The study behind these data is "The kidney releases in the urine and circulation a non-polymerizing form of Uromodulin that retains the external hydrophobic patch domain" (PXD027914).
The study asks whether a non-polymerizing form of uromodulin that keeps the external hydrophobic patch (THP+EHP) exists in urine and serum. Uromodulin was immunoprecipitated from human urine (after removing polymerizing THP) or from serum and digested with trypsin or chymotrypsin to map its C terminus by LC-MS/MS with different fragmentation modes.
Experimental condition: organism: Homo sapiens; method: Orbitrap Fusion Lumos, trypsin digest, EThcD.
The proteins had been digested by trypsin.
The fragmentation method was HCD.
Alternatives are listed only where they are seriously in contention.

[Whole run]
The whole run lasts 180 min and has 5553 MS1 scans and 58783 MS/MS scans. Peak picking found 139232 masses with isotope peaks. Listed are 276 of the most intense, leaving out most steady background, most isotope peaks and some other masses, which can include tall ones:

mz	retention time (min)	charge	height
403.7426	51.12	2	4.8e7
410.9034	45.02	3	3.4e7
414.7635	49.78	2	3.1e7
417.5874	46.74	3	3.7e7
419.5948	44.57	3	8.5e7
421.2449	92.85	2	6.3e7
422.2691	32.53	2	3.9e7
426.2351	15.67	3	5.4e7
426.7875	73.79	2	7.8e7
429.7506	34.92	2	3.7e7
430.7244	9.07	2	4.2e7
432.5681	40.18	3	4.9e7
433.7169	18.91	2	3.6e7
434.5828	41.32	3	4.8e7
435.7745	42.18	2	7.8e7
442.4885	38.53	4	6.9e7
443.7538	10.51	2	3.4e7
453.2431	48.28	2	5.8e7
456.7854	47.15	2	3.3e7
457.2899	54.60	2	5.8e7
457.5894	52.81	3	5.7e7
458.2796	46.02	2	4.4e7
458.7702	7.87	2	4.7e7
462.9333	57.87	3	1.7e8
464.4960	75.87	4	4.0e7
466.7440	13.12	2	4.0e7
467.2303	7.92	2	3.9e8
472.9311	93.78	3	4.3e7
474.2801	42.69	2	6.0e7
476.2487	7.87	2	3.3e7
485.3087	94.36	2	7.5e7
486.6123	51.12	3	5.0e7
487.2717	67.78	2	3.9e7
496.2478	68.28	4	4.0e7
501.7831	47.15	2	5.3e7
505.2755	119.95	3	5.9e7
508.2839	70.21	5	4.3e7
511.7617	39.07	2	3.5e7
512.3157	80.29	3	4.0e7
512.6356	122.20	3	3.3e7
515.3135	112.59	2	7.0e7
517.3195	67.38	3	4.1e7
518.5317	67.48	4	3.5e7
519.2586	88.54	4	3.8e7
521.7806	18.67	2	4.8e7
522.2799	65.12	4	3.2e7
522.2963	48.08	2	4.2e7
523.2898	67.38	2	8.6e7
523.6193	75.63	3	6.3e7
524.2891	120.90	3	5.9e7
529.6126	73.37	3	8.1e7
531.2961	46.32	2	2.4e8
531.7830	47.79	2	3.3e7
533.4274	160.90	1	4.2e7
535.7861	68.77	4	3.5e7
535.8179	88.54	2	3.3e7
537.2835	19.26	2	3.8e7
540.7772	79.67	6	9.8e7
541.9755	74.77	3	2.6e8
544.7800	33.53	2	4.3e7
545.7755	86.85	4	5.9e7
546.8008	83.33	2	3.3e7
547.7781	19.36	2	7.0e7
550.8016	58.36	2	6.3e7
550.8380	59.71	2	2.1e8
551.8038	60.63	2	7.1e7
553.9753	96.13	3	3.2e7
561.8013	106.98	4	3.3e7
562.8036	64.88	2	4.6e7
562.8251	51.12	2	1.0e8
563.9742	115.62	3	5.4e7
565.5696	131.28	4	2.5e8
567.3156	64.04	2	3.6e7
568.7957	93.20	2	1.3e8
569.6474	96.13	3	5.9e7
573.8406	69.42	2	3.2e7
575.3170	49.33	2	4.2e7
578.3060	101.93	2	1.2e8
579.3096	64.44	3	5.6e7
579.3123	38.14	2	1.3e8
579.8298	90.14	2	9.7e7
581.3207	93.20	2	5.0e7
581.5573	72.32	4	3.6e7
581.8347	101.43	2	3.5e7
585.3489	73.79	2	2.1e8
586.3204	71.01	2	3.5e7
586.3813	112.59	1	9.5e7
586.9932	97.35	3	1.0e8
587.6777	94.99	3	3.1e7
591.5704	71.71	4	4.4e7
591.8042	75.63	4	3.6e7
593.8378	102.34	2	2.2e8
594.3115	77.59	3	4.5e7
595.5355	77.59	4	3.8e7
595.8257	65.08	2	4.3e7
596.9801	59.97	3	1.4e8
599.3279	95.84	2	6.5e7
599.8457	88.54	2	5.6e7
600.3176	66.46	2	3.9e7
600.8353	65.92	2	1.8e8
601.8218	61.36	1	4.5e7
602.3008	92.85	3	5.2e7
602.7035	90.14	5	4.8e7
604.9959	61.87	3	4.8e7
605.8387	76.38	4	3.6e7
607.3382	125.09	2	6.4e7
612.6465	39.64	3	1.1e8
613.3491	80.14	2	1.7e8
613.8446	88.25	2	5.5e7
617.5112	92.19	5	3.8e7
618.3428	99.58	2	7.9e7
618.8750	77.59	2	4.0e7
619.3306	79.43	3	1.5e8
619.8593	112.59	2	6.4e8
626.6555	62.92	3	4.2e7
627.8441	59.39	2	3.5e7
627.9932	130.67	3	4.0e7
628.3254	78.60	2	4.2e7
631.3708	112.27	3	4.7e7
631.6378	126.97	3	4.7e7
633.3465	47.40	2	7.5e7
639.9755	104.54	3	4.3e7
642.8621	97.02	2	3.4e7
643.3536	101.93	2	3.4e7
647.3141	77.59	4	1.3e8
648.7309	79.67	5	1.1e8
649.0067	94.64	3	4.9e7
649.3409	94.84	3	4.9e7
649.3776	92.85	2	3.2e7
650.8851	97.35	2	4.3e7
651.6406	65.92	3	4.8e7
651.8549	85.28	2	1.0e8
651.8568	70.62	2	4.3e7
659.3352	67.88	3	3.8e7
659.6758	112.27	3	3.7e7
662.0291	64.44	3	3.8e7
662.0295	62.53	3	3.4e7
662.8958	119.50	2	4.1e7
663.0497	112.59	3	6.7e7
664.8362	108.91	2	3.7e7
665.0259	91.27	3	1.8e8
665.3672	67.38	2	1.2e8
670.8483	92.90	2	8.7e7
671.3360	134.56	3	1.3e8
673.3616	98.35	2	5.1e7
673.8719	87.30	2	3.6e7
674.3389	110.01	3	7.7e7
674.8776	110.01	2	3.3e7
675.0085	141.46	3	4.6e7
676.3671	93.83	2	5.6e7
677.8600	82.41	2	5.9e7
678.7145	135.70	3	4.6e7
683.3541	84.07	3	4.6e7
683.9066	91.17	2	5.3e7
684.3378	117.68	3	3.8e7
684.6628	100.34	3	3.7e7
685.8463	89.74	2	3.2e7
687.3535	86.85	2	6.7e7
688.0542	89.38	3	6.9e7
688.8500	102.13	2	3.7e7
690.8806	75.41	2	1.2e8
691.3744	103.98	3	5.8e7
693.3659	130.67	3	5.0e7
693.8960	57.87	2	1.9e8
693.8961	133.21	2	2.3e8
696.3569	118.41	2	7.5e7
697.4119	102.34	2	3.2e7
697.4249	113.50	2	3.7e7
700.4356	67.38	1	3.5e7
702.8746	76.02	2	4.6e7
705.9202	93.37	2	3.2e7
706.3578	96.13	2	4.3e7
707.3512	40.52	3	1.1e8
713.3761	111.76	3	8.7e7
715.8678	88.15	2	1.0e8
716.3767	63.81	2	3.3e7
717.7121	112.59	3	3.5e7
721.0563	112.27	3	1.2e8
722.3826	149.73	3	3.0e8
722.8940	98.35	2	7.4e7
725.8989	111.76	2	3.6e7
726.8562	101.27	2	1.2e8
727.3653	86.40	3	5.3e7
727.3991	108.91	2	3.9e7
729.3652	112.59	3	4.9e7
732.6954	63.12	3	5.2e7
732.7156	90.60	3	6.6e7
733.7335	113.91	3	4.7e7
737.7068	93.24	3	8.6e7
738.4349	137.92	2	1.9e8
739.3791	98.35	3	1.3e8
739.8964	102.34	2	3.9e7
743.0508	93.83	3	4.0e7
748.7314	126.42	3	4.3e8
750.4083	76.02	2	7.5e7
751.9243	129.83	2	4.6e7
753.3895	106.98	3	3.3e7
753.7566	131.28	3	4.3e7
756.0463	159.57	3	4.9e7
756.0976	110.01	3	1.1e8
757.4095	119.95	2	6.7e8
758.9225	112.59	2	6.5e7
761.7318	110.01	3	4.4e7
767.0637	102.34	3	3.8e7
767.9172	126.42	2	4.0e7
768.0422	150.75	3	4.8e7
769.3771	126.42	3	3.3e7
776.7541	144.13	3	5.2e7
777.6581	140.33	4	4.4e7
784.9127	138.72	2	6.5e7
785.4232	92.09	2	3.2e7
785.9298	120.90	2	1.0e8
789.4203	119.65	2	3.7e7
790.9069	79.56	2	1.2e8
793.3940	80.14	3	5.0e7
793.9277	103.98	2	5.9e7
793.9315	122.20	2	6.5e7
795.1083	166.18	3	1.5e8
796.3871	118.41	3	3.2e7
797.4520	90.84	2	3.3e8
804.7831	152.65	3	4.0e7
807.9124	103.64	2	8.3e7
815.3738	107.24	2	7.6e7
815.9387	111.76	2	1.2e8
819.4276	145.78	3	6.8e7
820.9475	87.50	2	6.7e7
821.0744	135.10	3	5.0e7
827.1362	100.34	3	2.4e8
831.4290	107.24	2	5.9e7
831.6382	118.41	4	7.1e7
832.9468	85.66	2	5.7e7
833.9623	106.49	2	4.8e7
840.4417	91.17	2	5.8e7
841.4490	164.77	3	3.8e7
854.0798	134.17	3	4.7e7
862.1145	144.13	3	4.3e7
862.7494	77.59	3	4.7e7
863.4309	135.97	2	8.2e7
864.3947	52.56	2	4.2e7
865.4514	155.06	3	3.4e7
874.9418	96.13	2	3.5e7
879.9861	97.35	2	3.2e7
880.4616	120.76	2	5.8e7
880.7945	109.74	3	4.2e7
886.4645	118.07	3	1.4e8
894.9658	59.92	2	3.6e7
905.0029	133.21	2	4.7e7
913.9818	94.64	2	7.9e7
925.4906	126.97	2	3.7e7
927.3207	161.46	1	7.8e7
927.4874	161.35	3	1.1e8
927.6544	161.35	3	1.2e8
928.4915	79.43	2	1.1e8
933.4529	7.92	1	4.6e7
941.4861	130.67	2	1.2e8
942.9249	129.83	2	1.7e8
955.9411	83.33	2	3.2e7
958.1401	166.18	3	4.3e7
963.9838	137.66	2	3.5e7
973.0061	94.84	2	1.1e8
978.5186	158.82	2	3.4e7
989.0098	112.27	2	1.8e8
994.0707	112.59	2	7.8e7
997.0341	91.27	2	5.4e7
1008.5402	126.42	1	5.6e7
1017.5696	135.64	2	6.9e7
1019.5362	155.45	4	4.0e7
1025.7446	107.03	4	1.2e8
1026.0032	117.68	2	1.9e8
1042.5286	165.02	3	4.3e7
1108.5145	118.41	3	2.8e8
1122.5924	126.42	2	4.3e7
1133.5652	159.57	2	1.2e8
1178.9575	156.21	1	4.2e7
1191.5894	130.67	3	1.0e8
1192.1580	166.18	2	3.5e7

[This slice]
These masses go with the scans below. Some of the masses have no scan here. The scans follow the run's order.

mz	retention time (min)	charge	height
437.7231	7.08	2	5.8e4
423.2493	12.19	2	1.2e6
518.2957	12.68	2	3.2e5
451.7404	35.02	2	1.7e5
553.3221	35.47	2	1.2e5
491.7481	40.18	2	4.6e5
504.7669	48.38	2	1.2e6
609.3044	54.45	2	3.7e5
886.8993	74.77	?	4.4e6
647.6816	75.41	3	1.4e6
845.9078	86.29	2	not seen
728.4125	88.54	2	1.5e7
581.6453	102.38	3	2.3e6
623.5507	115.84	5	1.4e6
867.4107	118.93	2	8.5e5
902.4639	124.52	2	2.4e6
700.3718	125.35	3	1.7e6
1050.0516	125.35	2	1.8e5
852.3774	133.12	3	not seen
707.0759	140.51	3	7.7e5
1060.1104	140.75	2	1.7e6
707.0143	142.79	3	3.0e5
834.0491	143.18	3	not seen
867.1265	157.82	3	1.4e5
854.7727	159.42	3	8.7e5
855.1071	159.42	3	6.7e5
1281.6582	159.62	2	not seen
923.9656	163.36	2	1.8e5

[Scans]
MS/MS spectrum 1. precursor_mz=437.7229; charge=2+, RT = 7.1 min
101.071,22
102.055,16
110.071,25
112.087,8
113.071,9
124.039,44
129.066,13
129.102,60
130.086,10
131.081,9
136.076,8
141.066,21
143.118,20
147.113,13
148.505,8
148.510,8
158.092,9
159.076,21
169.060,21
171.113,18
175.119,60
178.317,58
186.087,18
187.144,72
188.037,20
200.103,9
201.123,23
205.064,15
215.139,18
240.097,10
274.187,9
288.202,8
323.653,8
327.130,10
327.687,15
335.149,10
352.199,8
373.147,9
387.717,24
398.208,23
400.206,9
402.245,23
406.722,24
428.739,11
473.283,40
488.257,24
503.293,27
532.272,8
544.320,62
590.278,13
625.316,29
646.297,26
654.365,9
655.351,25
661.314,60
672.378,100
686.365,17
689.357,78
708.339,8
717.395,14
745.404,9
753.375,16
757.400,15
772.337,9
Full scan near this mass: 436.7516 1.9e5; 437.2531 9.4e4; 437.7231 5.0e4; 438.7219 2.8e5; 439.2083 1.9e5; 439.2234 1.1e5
Leading candidate: GQGETNLR (prob. 0.80); or anything else (prob. 0.20)
Explained peaks:
101.071 → immonium Q
102.055 → immonium E
112.087 → immonium R-NH3
158.092 → a2
169.060 → b2-NH3
175.119 → y1
186.087 → b2
288.202 → y2
400.206 → y7-H2O 2+
402.245 → y3
503.293 → y4
689.357 → y6

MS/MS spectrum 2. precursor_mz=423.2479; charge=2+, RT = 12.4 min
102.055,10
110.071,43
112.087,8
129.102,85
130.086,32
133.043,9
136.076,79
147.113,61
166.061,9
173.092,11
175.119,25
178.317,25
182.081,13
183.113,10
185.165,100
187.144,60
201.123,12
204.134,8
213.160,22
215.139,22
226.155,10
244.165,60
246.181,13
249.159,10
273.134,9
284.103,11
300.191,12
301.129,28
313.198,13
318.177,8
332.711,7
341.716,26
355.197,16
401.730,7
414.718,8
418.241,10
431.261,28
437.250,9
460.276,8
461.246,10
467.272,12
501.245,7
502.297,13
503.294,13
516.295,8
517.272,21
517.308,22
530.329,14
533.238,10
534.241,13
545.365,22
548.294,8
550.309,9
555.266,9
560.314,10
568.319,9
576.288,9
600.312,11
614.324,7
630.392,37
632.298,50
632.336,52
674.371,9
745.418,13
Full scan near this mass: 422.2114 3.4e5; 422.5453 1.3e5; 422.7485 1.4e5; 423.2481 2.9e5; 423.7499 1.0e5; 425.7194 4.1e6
Leading candidate: YHSLVVK (prob. 0.95)
Explained peaks:
110.071 → immonium H
129.102 → y1-H2O
130.086 → y1-NH3
136.076 → immonium Y
147.113 → y1
246.181 → y2
273.134 → a2
300.191 → SLV internal
301.129 → b2
332.711 → y6-H2O 2+
341.716 → y6 2+
437.250 → HSLV internal
501.245 → b4
545.365 → y5
600.312 → b5
Another precursor seems to contribute: GVRPGTYC(cam)EPK, 3+, precursor 421.88. Ions: y2 244.165, b3 313.198, b5 467.272, y4 533.238, b6 568.319

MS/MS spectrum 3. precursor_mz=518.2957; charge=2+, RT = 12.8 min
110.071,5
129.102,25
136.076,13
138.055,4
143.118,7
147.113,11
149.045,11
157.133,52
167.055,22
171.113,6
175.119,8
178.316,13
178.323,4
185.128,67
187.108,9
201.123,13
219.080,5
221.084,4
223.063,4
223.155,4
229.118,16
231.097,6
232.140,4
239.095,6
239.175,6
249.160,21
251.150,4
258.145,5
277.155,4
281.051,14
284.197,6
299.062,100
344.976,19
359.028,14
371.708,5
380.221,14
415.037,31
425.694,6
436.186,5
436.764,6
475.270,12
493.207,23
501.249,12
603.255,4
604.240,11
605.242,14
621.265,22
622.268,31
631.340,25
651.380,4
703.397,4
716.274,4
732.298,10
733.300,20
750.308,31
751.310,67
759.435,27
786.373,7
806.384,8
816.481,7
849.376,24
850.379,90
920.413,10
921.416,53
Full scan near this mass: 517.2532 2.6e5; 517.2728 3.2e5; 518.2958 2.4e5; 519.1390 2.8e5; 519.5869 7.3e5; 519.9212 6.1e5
Leading candidate: YLKGELNAK (prob. 0.90)
Explained peaks:
129.102 → y1-H2O
136.076 → immonium Y
147.113 → y1
201.123 → y2-NH3
249.160 → a2
277.155 → b2
371.708 → y7-NH3 2+
380.221 → y7 2+
436.764 → y8 2+
631.340 → y6
759.435 → y7
Another precursor seems to contribute: LAVEQGC(cam)EK, 2+, precursor 517.25. Ions: b2 185.128, b3 284.197, y3 436.186, y4 493.207, y5 621.265, y6 750.308, y7 849.376, y8 920.413

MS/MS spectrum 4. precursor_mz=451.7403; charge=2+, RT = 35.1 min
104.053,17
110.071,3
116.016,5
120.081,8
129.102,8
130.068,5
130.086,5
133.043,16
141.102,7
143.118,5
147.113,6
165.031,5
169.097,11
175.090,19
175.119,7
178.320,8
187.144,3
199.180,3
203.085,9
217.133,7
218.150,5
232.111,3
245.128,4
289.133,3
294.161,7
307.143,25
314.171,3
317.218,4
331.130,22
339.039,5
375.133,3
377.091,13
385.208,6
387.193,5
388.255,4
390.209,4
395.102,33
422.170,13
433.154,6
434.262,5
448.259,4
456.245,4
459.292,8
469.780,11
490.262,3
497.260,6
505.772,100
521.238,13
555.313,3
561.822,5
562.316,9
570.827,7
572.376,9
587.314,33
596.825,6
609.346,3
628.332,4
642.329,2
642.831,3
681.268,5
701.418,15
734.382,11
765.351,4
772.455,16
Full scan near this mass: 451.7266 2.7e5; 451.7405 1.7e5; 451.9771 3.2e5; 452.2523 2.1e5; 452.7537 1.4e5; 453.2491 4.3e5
Leading candidate: APFPVTDR (prob. 0.90)
Explained peaks:
120.081 → immonium F
141.102 → a2
169.097 → b2
175.119 → y1
294.161 → y5 2+
490.262 → y4
587.314 → y5
734.382 → y6

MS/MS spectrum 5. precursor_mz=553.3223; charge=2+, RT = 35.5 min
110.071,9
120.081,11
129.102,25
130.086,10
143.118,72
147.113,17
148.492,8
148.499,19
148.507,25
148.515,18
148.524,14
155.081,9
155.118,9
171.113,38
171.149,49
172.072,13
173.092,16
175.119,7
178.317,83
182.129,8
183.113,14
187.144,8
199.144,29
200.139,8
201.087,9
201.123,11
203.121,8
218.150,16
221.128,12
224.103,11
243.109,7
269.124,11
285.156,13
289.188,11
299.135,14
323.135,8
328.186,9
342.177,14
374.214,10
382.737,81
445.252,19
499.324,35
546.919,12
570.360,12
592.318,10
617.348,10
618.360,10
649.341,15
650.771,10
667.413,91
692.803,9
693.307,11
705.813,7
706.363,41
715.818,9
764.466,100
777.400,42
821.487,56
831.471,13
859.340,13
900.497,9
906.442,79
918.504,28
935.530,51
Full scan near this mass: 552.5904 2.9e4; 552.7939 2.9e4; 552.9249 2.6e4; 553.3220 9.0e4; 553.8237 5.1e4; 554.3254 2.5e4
Leading candidate: AVNGPPAPLAAK (prob. 0.99)
Explained peaks:
129.102 → y1-H2O
130.086 → y1-NH3
143.118 → a2
147.113 → y1
155.081 → GP internal
171.113 → b2
172.072 → NG internal
200.139 → y2-H2O
201.123 → y2-NH3
218.150 → y2
269.124 → NGP internal
285.156 → b3
289.188 → y3
342.177 → b4
382.737 → y8 2+
499.324 → y5
570.360 → y6
667.413 → y7
764.466 → y8
821.487 → y9
918.504 → y10-NH3
935.530 → y10

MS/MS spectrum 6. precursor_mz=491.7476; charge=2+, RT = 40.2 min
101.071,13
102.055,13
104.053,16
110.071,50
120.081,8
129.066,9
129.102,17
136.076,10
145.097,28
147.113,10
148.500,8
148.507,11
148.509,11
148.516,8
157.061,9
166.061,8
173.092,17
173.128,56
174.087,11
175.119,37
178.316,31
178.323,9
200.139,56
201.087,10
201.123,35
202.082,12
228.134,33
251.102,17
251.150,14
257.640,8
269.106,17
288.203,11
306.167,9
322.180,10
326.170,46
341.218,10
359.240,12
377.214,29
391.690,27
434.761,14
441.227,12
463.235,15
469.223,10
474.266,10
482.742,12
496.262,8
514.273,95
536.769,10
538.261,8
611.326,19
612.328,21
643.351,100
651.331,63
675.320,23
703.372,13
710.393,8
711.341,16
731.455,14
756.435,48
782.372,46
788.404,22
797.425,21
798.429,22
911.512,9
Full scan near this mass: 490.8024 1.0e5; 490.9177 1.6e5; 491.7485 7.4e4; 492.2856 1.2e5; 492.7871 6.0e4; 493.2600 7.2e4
Leading candidate: SLMHHTTR (prob. 0.98)
Explained peaks:
104.053 → immonium M
110.071 → immonium H
173.128 → a2
175.119 → y1
201.123 → b2
257.640 → y4 2+
326.170 → y5 2+
377.214 → y3
391.690 → y6 2+
441.227 → a4
469.223 → b4
482.742 → precursor-H2O 2+
496.262 → y4-H2O
514.273 → y4
651.331 → y5
782.372 → y6

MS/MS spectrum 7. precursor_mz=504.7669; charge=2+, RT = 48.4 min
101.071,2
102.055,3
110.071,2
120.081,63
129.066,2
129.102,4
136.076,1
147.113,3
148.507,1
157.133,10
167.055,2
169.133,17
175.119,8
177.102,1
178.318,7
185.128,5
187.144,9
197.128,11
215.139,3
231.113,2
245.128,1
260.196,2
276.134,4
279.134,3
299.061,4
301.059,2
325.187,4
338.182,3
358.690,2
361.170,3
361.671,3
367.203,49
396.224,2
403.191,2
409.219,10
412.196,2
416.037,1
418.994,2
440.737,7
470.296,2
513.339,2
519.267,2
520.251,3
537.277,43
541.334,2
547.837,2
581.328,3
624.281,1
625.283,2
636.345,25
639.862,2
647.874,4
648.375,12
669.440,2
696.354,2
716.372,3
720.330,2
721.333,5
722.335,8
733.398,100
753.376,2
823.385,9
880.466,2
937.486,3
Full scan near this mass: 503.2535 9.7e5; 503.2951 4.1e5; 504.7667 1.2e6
Leading candidate: no reliable match

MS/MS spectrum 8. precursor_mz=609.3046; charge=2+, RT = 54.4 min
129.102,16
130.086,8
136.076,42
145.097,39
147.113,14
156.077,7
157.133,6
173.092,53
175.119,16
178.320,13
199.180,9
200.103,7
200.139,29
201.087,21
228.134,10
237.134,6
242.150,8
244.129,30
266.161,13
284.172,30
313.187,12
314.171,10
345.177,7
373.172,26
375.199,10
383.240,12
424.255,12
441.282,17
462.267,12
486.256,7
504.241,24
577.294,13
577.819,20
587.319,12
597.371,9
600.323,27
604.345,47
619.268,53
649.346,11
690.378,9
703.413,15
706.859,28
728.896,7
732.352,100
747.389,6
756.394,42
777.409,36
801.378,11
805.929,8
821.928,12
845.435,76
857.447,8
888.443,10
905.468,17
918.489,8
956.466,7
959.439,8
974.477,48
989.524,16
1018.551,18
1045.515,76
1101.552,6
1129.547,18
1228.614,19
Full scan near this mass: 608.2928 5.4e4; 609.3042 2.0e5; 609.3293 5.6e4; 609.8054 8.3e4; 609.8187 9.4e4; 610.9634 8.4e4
Leading candidate: TAAEILDEAER (prob. 0.99)
Explained peaks:
145.097 → a2
173.092 → b2
175.119 → y1
201.087 → AE internal
244.129 → b3
314.171 → AEI internal
345.177 → a4
373.172 → b4
375.199 → y3
486.256 → b5
504.241 → y4
619.268 → y5
732.352 → y6
845.435 → y7
956.466 → y8-H2O
974.477 → y8
1045.515 → y9

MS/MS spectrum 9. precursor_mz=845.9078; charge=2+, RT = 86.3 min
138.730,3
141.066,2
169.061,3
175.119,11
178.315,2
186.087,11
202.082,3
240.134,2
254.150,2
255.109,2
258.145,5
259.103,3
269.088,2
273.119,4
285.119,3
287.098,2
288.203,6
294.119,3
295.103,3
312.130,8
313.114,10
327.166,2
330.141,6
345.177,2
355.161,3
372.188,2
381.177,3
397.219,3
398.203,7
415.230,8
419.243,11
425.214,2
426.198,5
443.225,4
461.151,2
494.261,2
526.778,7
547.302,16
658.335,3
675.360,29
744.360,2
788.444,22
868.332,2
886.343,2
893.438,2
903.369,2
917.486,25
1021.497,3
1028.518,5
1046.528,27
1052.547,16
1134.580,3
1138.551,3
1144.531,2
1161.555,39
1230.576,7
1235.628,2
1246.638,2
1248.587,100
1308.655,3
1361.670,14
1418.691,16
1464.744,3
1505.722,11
Leading candidate: ANSGLSDEEIQQMIR (prob. 0.99)
Explained peaks:
169.061 → b2-NH3
175.119 → y1
186.087 → b2
202.082 → NS internal
240.134 → SGL-H2O internal
255.109 → b3-H2O
258.145 → SGL internal
259.103 → NSG internal
273.119 → b3
288.203 → y2
312.130 → b4-H2O
313.114 → b4-NH3
330.141 → b4
345.177 → SGLS internal
372.188 → NSGL internal
415.230 → a5
419.243 → y3
425.214 → b5-H2O
426.198 → b5-NH3
443.225 → b5
461.151 → SDEE internal
547.302 → y4
658.335 → y5-NH3
675.360 → y5
744.360 → y13-H2O 2+
788.444 → y6
886.343 → b9-NH3
903.369 → b9
917.486 → y7
1028.518 → y8-H2O
1046.528 → y8
1161.555 → y9
1230.576 → y10-H2O
1248.587 → y10
1361.670 → y11
1418.691 → y12
1505.722 → y13

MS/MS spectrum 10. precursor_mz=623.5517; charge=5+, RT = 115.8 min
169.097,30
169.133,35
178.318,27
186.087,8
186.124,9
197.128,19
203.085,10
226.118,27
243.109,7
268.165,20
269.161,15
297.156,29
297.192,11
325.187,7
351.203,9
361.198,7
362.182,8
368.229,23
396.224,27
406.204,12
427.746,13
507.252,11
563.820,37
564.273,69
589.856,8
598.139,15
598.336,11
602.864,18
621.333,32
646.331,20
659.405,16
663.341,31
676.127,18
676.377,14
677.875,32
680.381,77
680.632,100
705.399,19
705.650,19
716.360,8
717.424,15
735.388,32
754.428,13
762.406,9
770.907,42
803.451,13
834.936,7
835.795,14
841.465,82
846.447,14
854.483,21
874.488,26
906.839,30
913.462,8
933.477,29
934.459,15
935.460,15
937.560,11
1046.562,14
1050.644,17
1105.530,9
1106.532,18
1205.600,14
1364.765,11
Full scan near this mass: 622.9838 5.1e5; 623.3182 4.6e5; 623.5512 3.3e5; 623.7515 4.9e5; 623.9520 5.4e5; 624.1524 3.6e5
Leading candidate: AGPAVPVNFLRPIIQADLDSGKHTQIVTR (prob. 0.99)
Explained peaks:
226.118 → b3
268.165 → PAV internal
269.161 → a4
297.156 → b4
325.187 → GPAV internal
368.229 → a5
396.224 → b5
427.746 → y7 2+
563.820 → y10 2+
621.333 → y11 2+
677.875 → y12 2+
717.424 → y6
735.388 → y13 2+
754.428 → y20 3+
770.907 → y14 2+
803.451 → y21 3+
834.936 → y15 2+
841.465 → y22 3+
854.483 → y7
874.488 → y23 3+
906.839 → y24 3+

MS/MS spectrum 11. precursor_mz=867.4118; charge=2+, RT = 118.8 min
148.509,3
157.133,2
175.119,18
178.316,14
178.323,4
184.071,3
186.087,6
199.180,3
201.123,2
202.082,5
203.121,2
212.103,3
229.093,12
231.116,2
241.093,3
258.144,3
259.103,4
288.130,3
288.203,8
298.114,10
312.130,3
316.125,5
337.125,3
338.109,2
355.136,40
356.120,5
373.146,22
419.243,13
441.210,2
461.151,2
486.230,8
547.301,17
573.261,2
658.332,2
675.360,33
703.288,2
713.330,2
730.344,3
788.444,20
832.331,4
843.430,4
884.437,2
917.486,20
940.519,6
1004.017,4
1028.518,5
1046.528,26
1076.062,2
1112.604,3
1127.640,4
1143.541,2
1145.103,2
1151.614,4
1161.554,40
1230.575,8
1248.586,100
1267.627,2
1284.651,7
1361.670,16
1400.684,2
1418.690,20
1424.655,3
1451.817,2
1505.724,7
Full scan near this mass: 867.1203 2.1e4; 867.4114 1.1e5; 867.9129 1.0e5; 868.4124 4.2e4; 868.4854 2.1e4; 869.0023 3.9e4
Compared with scan 9, this peptide measures about 43.01 Da heavier. The peaks in common include scan 9's y6, y7, y8, y9, y10, y11, y12 and y13. Shifted by that mass: that scan's b2 to 229.093, b3 to 316.125, b4 to 373.146, b5 to 486.230.
Leading candidate: (carb)-ANSGLSDEEIQQMIR (prob. 0.85); or anything else (prob. 0.15)
Explained peaks:
175.119 → y1
184.071 → NS-H2O internal
201.123 → LS internal
202.082 → NS internal
229.093 → b2
241.093 → NSG-H2O internal
258.144 → SGL internal
259.103 → NSG internal
288.130 → a3
288.203 → y2
298.114 → b3-H2O
316.125 → b3
355.136 → b4-H2O
356.120 → b4-NH3
373.146 → b4
419.243 → y3
461.151 → SDEE internal
486.230 → b5
547.301 → y4
573.261 → b6
658.332 → y5-NH3
675.360 → y5
788.444 → y6
917.486 → y7
1028.518 → y8-H2O
1046.528 → y8
1143.541 → y9-H2O
1161.554 → y9
1230.575 → y10-H2O
1248.586 → y10
1361.670 → y11
1400.684 → y12-H2O
1418.690 → y12
1505.724 → y13

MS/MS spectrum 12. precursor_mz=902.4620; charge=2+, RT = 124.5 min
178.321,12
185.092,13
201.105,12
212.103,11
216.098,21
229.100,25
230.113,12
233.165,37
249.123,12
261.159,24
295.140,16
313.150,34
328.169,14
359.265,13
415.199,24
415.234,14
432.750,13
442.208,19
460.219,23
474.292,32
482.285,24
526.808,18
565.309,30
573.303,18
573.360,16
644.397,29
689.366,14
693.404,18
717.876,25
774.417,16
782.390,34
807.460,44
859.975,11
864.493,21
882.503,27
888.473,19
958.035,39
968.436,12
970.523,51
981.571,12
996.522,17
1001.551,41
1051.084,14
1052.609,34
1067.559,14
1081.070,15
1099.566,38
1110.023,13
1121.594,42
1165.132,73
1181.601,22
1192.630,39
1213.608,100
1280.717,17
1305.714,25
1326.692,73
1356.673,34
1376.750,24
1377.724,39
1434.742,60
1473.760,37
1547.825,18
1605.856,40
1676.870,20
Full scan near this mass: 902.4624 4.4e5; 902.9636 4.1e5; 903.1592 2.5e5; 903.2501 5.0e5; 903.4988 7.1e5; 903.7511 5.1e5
Leading candidate: AGTTFLNEYYAVDLVK (prob. 0.99)
Explained peaks:
212.103 → b3-H2O
230.113 → b3
313.150 → b4-H2O
359.265 → y3
460.219 → b5-H2O
474.292 → y4
573.303 → b6-H2O
573.360 → y5
644.397 → y6
807.460 → y7
970.523 → y8
1099.566 → y9
1213.608 → y10
1326.692 → y11
1473.760 → y12
Another precursor seems to contribute: FIATLGTQVVELGPVNATIHQVNER, 3+, precursor 902.82. Ions: b2 261.159, y6 782.390, y8 996.522, y9 1067.559, y10 1181.601, y12 1377.724, y13 1434.742, y14 1547.825, y15 1676.870

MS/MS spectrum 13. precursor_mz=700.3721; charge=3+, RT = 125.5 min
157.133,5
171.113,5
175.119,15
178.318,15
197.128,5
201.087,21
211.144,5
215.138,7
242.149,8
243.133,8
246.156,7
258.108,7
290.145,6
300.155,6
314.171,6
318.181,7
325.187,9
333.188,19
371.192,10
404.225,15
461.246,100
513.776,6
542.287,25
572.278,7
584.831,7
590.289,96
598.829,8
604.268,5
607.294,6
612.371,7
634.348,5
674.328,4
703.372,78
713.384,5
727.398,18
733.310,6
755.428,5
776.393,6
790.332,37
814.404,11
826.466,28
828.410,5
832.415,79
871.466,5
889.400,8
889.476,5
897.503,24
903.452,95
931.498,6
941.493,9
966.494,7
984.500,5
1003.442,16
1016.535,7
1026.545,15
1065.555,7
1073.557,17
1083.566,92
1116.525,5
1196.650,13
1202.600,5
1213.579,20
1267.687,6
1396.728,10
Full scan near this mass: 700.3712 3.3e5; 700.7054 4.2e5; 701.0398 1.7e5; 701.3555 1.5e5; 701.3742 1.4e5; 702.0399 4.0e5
Leading candidate: AALDKLDVAEGLAELEGASAR (prob. 0.90); or AALDKLDVAEGLAELEGSAAR (prob. 0.05)
Different peptides fit this precursor.
Explained peaks (best match):
171.113 → VA internal
175.119 → y1
201.087 → AE internal
215.138 → EL-CO internal
242.149 → GLA internal
243.133 → EL internal
246.156 → y2
258.108 → AEG internal
300.155 → ALD internal
314.171 → LAE internal
333.188 → y3
371.192 → b4
404.225 → y4
461.246 → y5
513.776 → b10 2+
542.287 → b11 2+
572.278 → y6-H2O
590.289 → y6
598.829 → b12 2+
612.371 → b6
634.348 → b13 2+
703.372 → y7
727.398 → b7
814.404 → y8-H2O
826.466 → b8
832.415 → y8
897.503 → b9
903.452 → y9
1016.535 → y10
1026.545 → b10
1065.555 → b11-H2O
1073.557 → y11
1083.566 → b11
1196.650 → b12
1202.600 → y12
1267.687 → b13
1396.728 → b14
Another precursor seems to contribute: VSAGSVFGALPLNVGEQADDR, 3+, precursor 701.36. Ions: y2 290.145, y5 604.268, y6 733.310, b9 776.393, y7 790.332, y8 889.400, b10 889.476, y9 1003.442, y10 1116.525, y11 1213.579

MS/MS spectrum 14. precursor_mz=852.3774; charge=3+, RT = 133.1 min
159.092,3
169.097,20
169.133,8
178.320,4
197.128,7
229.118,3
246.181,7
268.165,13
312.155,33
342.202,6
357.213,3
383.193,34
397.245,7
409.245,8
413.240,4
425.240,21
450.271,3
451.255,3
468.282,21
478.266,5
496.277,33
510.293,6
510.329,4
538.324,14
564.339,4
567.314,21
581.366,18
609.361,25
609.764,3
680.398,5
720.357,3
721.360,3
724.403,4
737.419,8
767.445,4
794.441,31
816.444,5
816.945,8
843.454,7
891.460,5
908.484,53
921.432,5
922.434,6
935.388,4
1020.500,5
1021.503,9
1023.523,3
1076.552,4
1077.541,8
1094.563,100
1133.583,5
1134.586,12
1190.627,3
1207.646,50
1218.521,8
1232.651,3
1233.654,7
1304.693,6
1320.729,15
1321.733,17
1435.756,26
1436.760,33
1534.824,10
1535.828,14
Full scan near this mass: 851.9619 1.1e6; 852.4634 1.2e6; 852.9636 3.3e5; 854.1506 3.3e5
Leading candidate: WNSLYLESDQTPWDDDIAC(cam)AR (prob. 0.30); or anything else (prob. 0.70)
Explained peaks:
159.092 → immonium W
609.764 → y10 2+
935.388 → y8
1218.521 → y10
Another precursor seems to contribute: APVDLLWNGGIGTYVK, 2+, precursor 851.96. Ions: b2 169.097, y2 246.181, b3 268.165, b4 383.193, y3 409.245, b5 496.277, y4 510.293, y5 567.314, b6 609.361, y6 680.398, y7 737.419, y8 794.441, y9 908.484, b10 1023.523, y10 1094.563, y11 1207.646, y12 1320.729, y13 1435.756, y14 1534.824

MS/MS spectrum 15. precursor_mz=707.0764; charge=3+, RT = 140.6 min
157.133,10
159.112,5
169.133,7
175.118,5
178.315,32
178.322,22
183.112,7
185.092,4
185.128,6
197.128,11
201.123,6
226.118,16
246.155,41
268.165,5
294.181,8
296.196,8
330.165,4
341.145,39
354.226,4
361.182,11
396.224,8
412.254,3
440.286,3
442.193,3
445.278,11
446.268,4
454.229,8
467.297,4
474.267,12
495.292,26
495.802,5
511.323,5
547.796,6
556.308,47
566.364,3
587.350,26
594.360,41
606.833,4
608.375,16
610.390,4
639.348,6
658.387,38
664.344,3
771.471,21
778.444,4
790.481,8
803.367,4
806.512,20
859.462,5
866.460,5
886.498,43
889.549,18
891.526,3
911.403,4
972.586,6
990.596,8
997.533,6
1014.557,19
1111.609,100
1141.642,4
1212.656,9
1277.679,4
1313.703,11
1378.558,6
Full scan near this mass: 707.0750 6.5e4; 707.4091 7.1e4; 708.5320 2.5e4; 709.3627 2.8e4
Leading candidate: VPVAGAVIVTTPQDLALLDAR (prob. 0.99)
Explained peaks:
157.133 → LA-CO internal
169.133 → a2
175.118 → y1
183.112 → VT-H2O internal
185.128 → LA internal
197.128 → b2
201.123 → VT internal
226.118 → PQ internal
246.155 → y2
268.165 → PVA internal
294.181 → y5 2+
296.196 → b3
341.145 → PQD internal
361.182 → y3
396.224 → PVAGA internal
442.193 → TPQD internal
454.229 → PQDL internal
467.297 → a6
474.267 → y4
495.292 → b6
547.796 → y10-NH3 2+
556.308 → y10 2+
566.364 → a7
587.350 → y5
594.360 → b7
606.833 → y11 2+
658.387 → y6
771.471 → y7
806.512 → b9
886.498 → y8
889.549 → b10-H2O
990.596 → b11-H2O
997.533 → y9-NH3
1014.557 → y9
1111.609 → y10
1212.656 → y11
1313.703 → y12

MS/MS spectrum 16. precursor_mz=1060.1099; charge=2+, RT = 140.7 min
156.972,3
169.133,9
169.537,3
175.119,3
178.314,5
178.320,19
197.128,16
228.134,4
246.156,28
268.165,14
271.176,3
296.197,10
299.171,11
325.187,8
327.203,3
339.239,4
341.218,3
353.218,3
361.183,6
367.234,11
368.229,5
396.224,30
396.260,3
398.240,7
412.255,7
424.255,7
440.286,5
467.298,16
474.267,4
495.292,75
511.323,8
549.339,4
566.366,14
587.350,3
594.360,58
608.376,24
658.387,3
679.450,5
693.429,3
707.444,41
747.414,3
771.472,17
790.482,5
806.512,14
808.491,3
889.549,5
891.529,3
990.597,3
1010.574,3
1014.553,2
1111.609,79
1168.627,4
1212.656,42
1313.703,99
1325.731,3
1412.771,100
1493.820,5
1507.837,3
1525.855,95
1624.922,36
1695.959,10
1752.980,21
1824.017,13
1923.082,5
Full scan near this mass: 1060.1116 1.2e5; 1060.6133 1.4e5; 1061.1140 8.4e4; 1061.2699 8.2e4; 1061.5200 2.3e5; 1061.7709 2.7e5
Same neutral mass as scan 15, in a different charge state and at about the same time. Shared peaks include scan 15's y4, y5, y6, y7, y9, y10, y11 and y12.
Leading candidate: VPVAGAVIVTTPQDLALLDAR (prob. 0.99)
Explained peaks:
169.133 → a2
175.119 → y1
197.128 → b2
228.134 → VAG internal
246.156 → y2
268.165 → PVA internal
296.197 → b3
299.171 → VAGA internal
325.187 → PVAG internal
339.239 → a4
341.218 → GAVI internal
361.183 → y3
367.234 → b4
396.224 → PVAGA internal
396.260 → a5
424.255 → b5
467.298 → a6
474.267 → y4
495.292 → b6
566.366 → a7
587.350 → y5
594.360 → b7
658.387 → y6
679.450 → a8
707.444 → b8
771.472 → y7
806.512 → b9
889.549 → b10-H2O
990.597 → b11-H2O
1010.574 → y20 2+
1014.553 → y9
1111.609 → y10
1212.656 → y11
1313.703 → y12
1412.771 → y13
1507.837 → y14-H2O
1525.855 → y14
1624.922 → y15
1695.959 → y16
1752.980 → y17
1824.017 → y18
1923.082 → y19

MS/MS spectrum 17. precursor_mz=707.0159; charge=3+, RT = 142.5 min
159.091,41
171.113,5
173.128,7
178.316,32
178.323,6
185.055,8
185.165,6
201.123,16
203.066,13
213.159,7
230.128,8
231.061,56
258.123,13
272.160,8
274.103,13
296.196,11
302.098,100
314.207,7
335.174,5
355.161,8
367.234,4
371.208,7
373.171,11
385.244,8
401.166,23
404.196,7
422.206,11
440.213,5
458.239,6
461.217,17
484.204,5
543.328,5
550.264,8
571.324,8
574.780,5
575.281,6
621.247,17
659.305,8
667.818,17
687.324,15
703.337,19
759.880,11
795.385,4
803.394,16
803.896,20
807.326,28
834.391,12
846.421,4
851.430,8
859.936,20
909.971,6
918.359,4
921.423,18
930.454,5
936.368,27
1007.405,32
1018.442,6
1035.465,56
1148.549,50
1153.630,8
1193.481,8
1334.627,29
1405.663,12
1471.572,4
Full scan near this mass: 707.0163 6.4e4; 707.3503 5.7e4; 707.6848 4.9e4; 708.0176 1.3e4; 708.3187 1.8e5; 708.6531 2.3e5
Leading candidate: DDAVLSLAWLNSFHQSGMK (prob. 0.99)
Explained peaks:
159.091 → immonium W
171.113 → AV internal
173.128 → LS-CO internal
185.165 → VL-CO internal
201.123 → LS internal
203.066 → a2
213.159 → VL internal
230.128 → AW-CO internal
231.061 → b2
258.123 → AW internal
272.160 → SLA internal
274.103 → a3
296.196 → LSL-H2O internal
302.098 → b3
314.207 → LSL internal
335.174 → y3
371.208 → LAW internal
373.171 → a4
385.244 → LSLA internal
401.166 → b4
404.196 → y4-H2O
422.206 → y4
458.239 → SLAW internal
461.217 → y8 2+
550.264 → y5
574.780 → y10 2+
575.281 → y10 2+ isotope
659.305 → y11-NH3 2+
667.818 → y11 2+
687.324 → y6
703.337 → y12 2+
759.880 → y13 2+
803.394 → y14 2+
803.896 → y14 2+ isotope
834.391 → y7
851.430 → y15-NH3 2+
859.936 → y15 2+
921.423 → y8
1018.442 → y9-NH3
1035.465 → y9
1148.549 → y10
1334.627 → y11
1405.663 → y12

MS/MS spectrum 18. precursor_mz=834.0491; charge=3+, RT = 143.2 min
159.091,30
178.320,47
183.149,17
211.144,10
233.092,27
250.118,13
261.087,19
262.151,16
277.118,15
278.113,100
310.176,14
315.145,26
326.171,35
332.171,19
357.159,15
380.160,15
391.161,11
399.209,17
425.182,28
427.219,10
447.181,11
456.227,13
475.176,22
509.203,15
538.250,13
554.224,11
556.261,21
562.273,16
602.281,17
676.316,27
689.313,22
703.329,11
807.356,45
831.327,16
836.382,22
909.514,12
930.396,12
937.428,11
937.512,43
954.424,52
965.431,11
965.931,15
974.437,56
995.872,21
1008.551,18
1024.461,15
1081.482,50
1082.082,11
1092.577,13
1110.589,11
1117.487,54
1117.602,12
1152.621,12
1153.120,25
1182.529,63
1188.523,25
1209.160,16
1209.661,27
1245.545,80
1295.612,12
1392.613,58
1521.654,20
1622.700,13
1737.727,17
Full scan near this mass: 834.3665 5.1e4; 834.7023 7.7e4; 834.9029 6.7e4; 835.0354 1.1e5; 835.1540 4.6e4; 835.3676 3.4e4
Leading candidate: unassigned
Part of the spectrum fits: YNFEPLDTEFGAYFMNYHSR, 3+, precursor 834.37. Ions: y2 262.151, b2 278.113, y3 399.209, b3 425.182, b4 554.224, y4 562.273, y5 676.316, y6 807.356, y7 954.424, y8 1117.487, y9 1188.523, y10 1245.545, y11 1392.613, y12 1521.654, y13 1622.700, y14 1737.727

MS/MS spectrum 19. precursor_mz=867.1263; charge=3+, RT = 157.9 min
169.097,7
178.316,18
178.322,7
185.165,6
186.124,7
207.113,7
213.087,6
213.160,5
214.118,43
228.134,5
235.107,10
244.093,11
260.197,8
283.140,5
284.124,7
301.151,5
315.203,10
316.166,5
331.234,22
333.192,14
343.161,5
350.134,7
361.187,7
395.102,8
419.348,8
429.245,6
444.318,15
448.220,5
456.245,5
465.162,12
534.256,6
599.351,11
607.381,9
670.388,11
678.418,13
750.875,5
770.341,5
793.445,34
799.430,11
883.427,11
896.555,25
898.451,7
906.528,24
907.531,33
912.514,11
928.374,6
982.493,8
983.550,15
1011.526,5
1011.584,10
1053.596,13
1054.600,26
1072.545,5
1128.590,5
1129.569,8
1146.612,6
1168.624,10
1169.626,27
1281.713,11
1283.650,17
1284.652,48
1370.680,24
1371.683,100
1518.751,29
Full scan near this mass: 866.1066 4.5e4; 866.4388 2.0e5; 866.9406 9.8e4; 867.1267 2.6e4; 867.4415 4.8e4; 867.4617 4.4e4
Leading candidate: VLDQVDLDLINTNYALEAGLNPAK (prob. 0.90)
Explained peaks:
185.165 → a2
213.160 → b2
315.203 → y3
429.245 → y4
456.245 → b4
599.351 → y6
670.388 → y7
799.430 → y8
898.451 → b8
912.514 → y9
983.550 → y10
1011.526 → b9
1146.612 → y11
Another precursor seems to contribute: GGVFSDDFIDAYIALK, 2+, precursor 865.94. Ions: b3 214.118, y2 260.197, y3 331.234, b4 361.187, y4 444.318, b5 448.220, y5 607.381, y6 678.418, y7 793.445, y8 906.528, y9 1053.596, y10 1168.624, y11 1283.650, y12 1370.680

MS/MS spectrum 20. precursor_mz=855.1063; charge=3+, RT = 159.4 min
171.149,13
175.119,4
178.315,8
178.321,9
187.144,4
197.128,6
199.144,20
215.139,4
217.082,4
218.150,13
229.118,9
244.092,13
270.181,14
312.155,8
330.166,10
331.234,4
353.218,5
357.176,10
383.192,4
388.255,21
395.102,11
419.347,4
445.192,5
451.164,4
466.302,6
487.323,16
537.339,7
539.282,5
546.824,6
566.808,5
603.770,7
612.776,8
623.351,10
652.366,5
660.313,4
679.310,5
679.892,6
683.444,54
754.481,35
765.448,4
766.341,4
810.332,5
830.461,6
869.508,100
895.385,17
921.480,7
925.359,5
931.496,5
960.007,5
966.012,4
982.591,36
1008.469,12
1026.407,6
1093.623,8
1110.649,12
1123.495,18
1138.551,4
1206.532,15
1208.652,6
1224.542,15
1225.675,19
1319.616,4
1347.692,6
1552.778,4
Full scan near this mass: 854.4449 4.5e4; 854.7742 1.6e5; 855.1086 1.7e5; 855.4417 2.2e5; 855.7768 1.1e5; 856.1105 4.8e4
Leading candidate: VVAFDM(ox)SELDTLDQLDAPVVGIAK isolated at M+1 (prob. 0.99)
Explained peaks:
171.149 → a2
187.144 → TL-CO internal
197.128 → PV internal
199.144 → b2
215.139 → TL internal
217.082 → SE internal
218.150 → y2
229.118 → LD internal
244.092 → DQ internal
270.181 → b3
312.155 → SEL-H2O internal
330.166 → SEL internal
331.234 → y3
353.218 → PVVG internal
357.176 → LDQ internal
383.192 → DAPV internal
388.255 → y4
445.192 → SELD internal
466.302 → PVVGI internal
487.323 → y5
537.339 → PVVGIA internal
546.824 → y11-H2O 2+
679.310 → b6
683.444 → y7
754.481 → y8
766.341 → b7
869.508 → y9
895.385 → b8
982.591 → y10
1008.469 → b9
1093.623 → y11-NH3
1110.649 → y11
1123.495 → b10
1138.551 → y21-NH3 2+
1206.532 → b11-H2O
1208.652 → y12-NH3
1224.542 → b11
1225.675 → y12
1319.616 → b12-H2O

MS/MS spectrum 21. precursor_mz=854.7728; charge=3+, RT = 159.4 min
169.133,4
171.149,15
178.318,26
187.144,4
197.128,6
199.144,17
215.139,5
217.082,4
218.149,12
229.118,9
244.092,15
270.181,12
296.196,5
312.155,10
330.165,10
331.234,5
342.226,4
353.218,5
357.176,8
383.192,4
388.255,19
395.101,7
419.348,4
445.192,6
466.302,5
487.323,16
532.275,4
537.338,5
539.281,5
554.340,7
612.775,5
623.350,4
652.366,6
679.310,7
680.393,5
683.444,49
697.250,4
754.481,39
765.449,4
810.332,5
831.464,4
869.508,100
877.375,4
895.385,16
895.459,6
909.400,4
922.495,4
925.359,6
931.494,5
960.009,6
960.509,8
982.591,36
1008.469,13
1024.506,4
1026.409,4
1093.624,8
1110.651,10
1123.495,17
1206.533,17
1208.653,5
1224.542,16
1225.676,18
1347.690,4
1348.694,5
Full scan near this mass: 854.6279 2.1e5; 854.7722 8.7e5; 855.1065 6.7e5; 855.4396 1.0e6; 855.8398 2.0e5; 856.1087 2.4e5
Leading candidate: VVAFDM(ox)SELDTLDQLDAPVVGIAK (prob. 0.99)
Explained peaks:
169.133 → PV-CO internal
171.149 → a2
187.144 → TL-CO internal
197.128 → PV internal
199.144 → b2
215.139 → TL internal
217.082 → SE internal
218.149 → y2
229.118 → LD internal
244.092 → DQ internal
270.181 → b3
296.196 → PVV internal
312.155 → SEL-H2O internal
330.165 → SEL internal
331.234 → y3
342.226 → y7 2+
353.218 → PVVG internal
357.176 → LDQ internal
383.192 → DAPV internal
388.255 → y4
445.192 → SELD internal
466.302 → PVVGI internal
487.323 → y5
532.275 → b5
537.338 → PVVGIA internal
679.310 → b6
683.444 → y7
754.481 → y8
869.508 → y9
877.375 → b8-H2O
895.385 → b8
982.591 → y10
1008.469 → b9
1093.624 → y11-NH3
1110.651 → y11
1123.495 → b10
1206.533 → b11-H2O
1208.653 → y12-NH3
1224.542 → b11
1225.676 → y12

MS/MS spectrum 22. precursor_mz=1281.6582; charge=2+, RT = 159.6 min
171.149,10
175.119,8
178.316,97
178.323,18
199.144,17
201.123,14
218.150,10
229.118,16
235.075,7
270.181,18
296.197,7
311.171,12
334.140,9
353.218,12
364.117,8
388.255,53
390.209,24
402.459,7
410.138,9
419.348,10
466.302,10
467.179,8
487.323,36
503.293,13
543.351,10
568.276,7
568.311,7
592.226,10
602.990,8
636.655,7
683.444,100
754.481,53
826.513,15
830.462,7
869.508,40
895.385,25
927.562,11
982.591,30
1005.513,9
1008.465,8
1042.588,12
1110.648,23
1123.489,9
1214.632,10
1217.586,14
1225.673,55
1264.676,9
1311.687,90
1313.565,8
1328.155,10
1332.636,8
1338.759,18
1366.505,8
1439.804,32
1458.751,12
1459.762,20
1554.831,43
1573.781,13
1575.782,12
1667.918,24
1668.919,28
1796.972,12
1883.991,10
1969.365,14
The same neutral mass as scan 21, at another charge and at about the same time. Recurring here: scan 21's y4, y5, y7, y8, y9, y10, y11 and y12.
Leading candidate: VVAFDM(ox)SELDTLDQLDAPVVGIAK (prob. 0.99)
Explained peaks:
171.149 → a2
199.144 → b2
201.123 → y2-NH3
218.150 → y2
229.118 → LD internal
235.075 → M(ox)S internal
270.181 → b3
296.197 → PVV internal
334.140 → AFD internal
353.218 → PVVG internal
364.117 → M(ox)SE internal
388.255 → y4
410.138 → FDM(ox) internal
466.302 → PVVGI internal
487.323 → y5
683.444 → y7
754.481 → y8
869.508 → y9
895.385 → b8
982.591 → y10
1008.465 → b9
1110.648 → y11
1123.489 → b10
1225.673 → y12
1338.759 → y13
1439.804 → y14
1554.831 → y15
1667.918 → y16
1668.919 → y16 isotope
1796.972 → y17
1883.991 → y18

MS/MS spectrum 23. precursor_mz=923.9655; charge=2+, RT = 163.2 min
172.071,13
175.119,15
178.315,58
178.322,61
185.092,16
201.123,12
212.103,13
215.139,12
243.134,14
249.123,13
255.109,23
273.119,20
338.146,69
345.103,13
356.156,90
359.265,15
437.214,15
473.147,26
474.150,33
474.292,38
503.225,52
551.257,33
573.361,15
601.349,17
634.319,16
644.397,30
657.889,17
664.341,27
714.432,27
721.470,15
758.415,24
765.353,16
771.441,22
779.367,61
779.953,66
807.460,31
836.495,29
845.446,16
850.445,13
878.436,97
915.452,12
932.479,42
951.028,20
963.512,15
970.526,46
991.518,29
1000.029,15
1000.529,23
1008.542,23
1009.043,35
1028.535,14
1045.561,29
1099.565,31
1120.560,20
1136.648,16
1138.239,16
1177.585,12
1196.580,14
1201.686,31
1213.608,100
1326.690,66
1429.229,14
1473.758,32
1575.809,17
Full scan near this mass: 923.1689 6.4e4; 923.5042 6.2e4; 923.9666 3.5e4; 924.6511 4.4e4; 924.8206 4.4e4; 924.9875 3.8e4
Against scan 12, this peptide measures about 43.01 Da heavier. Recurring here: that scan's y5, y6, y7, y8, y9, y10, y11 and y12. Shifted by that mass: scan 12's b3 to 273.119.
Leading candidate: (carb)-AGTTFLNEYYAVDLVK (prob. 0.85); or anything else (prob. 0.15)
Explained peaks:
172.071 → b2
255.109 → b3-H2O
273.119 → b3
356.156 → b4-H2O
359.265 → y3
474.292 → y4
503.225 → b5-H2O
573.361 → y5
634.319 → b6
644.397 → y6
807.460 → y7
915.452 → precursor-NH3 2+
970.526 → y8
1099.565 → y9
1196.580 → y10-NH3
1213.608 → y10
1326.690 → y11
1473.758 → y12

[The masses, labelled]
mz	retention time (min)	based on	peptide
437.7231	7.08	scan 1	GQGETNLR (uncertain)
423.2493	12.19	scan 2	YHSLVVK
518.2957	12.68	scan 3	YLKGELNAK
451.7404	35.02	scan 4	APFPVTDR
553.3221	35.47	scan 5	AVNGPPAPLAAK
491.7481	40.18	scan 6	SLMHHTTR
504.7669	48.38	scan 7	unknown
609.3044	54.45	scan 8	TAAEILDEAER
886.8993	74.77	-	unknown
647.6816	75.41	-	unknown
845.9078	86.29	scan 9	ANSGLSDEEIQQMIR
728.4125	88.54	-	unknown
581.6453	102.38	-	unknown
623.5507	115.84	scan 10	AGPAVPVNFLRPIIQADLDSGKHTQIVTR
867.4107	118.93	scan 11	(carb)-ANSGLSDEEIQQMIR
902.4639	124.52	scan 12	AGTTFLNEYYAVDLVK
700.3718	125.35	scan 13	AALDKLDVAEGLAELEGASAR
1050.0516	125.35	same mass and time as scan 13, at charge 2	AALDKLDVAEGLAELEGASAR
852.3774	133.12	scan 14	WNSLYLESDQTPWDDDIAC(cam)AR (only a guess)
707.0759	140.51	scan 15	VPVAGAVIVTTPQDLALLDAR
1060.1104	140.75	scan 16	VPVAGAVIVTTPQDLALLDAR
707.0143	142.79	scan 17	DDAVLSLAWLNSFHQSGMK
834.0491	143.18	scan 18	unknown
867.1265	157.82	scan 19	VLDQVDLDLINTNYALEAGLNPAK
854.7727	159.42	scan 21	VVAFDM(ox)SELDTLDQLDAPVVGIAK
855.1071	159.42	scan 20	VVAFDM(ox)SELDTLDQLDAPVVGIAK isolated at M+1
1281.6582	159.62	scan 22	VVAFDM(ox)SELDTLDQLDAPVVGIAK
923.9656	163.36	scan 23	(carb)-AGTTFLNEYYAVDLVK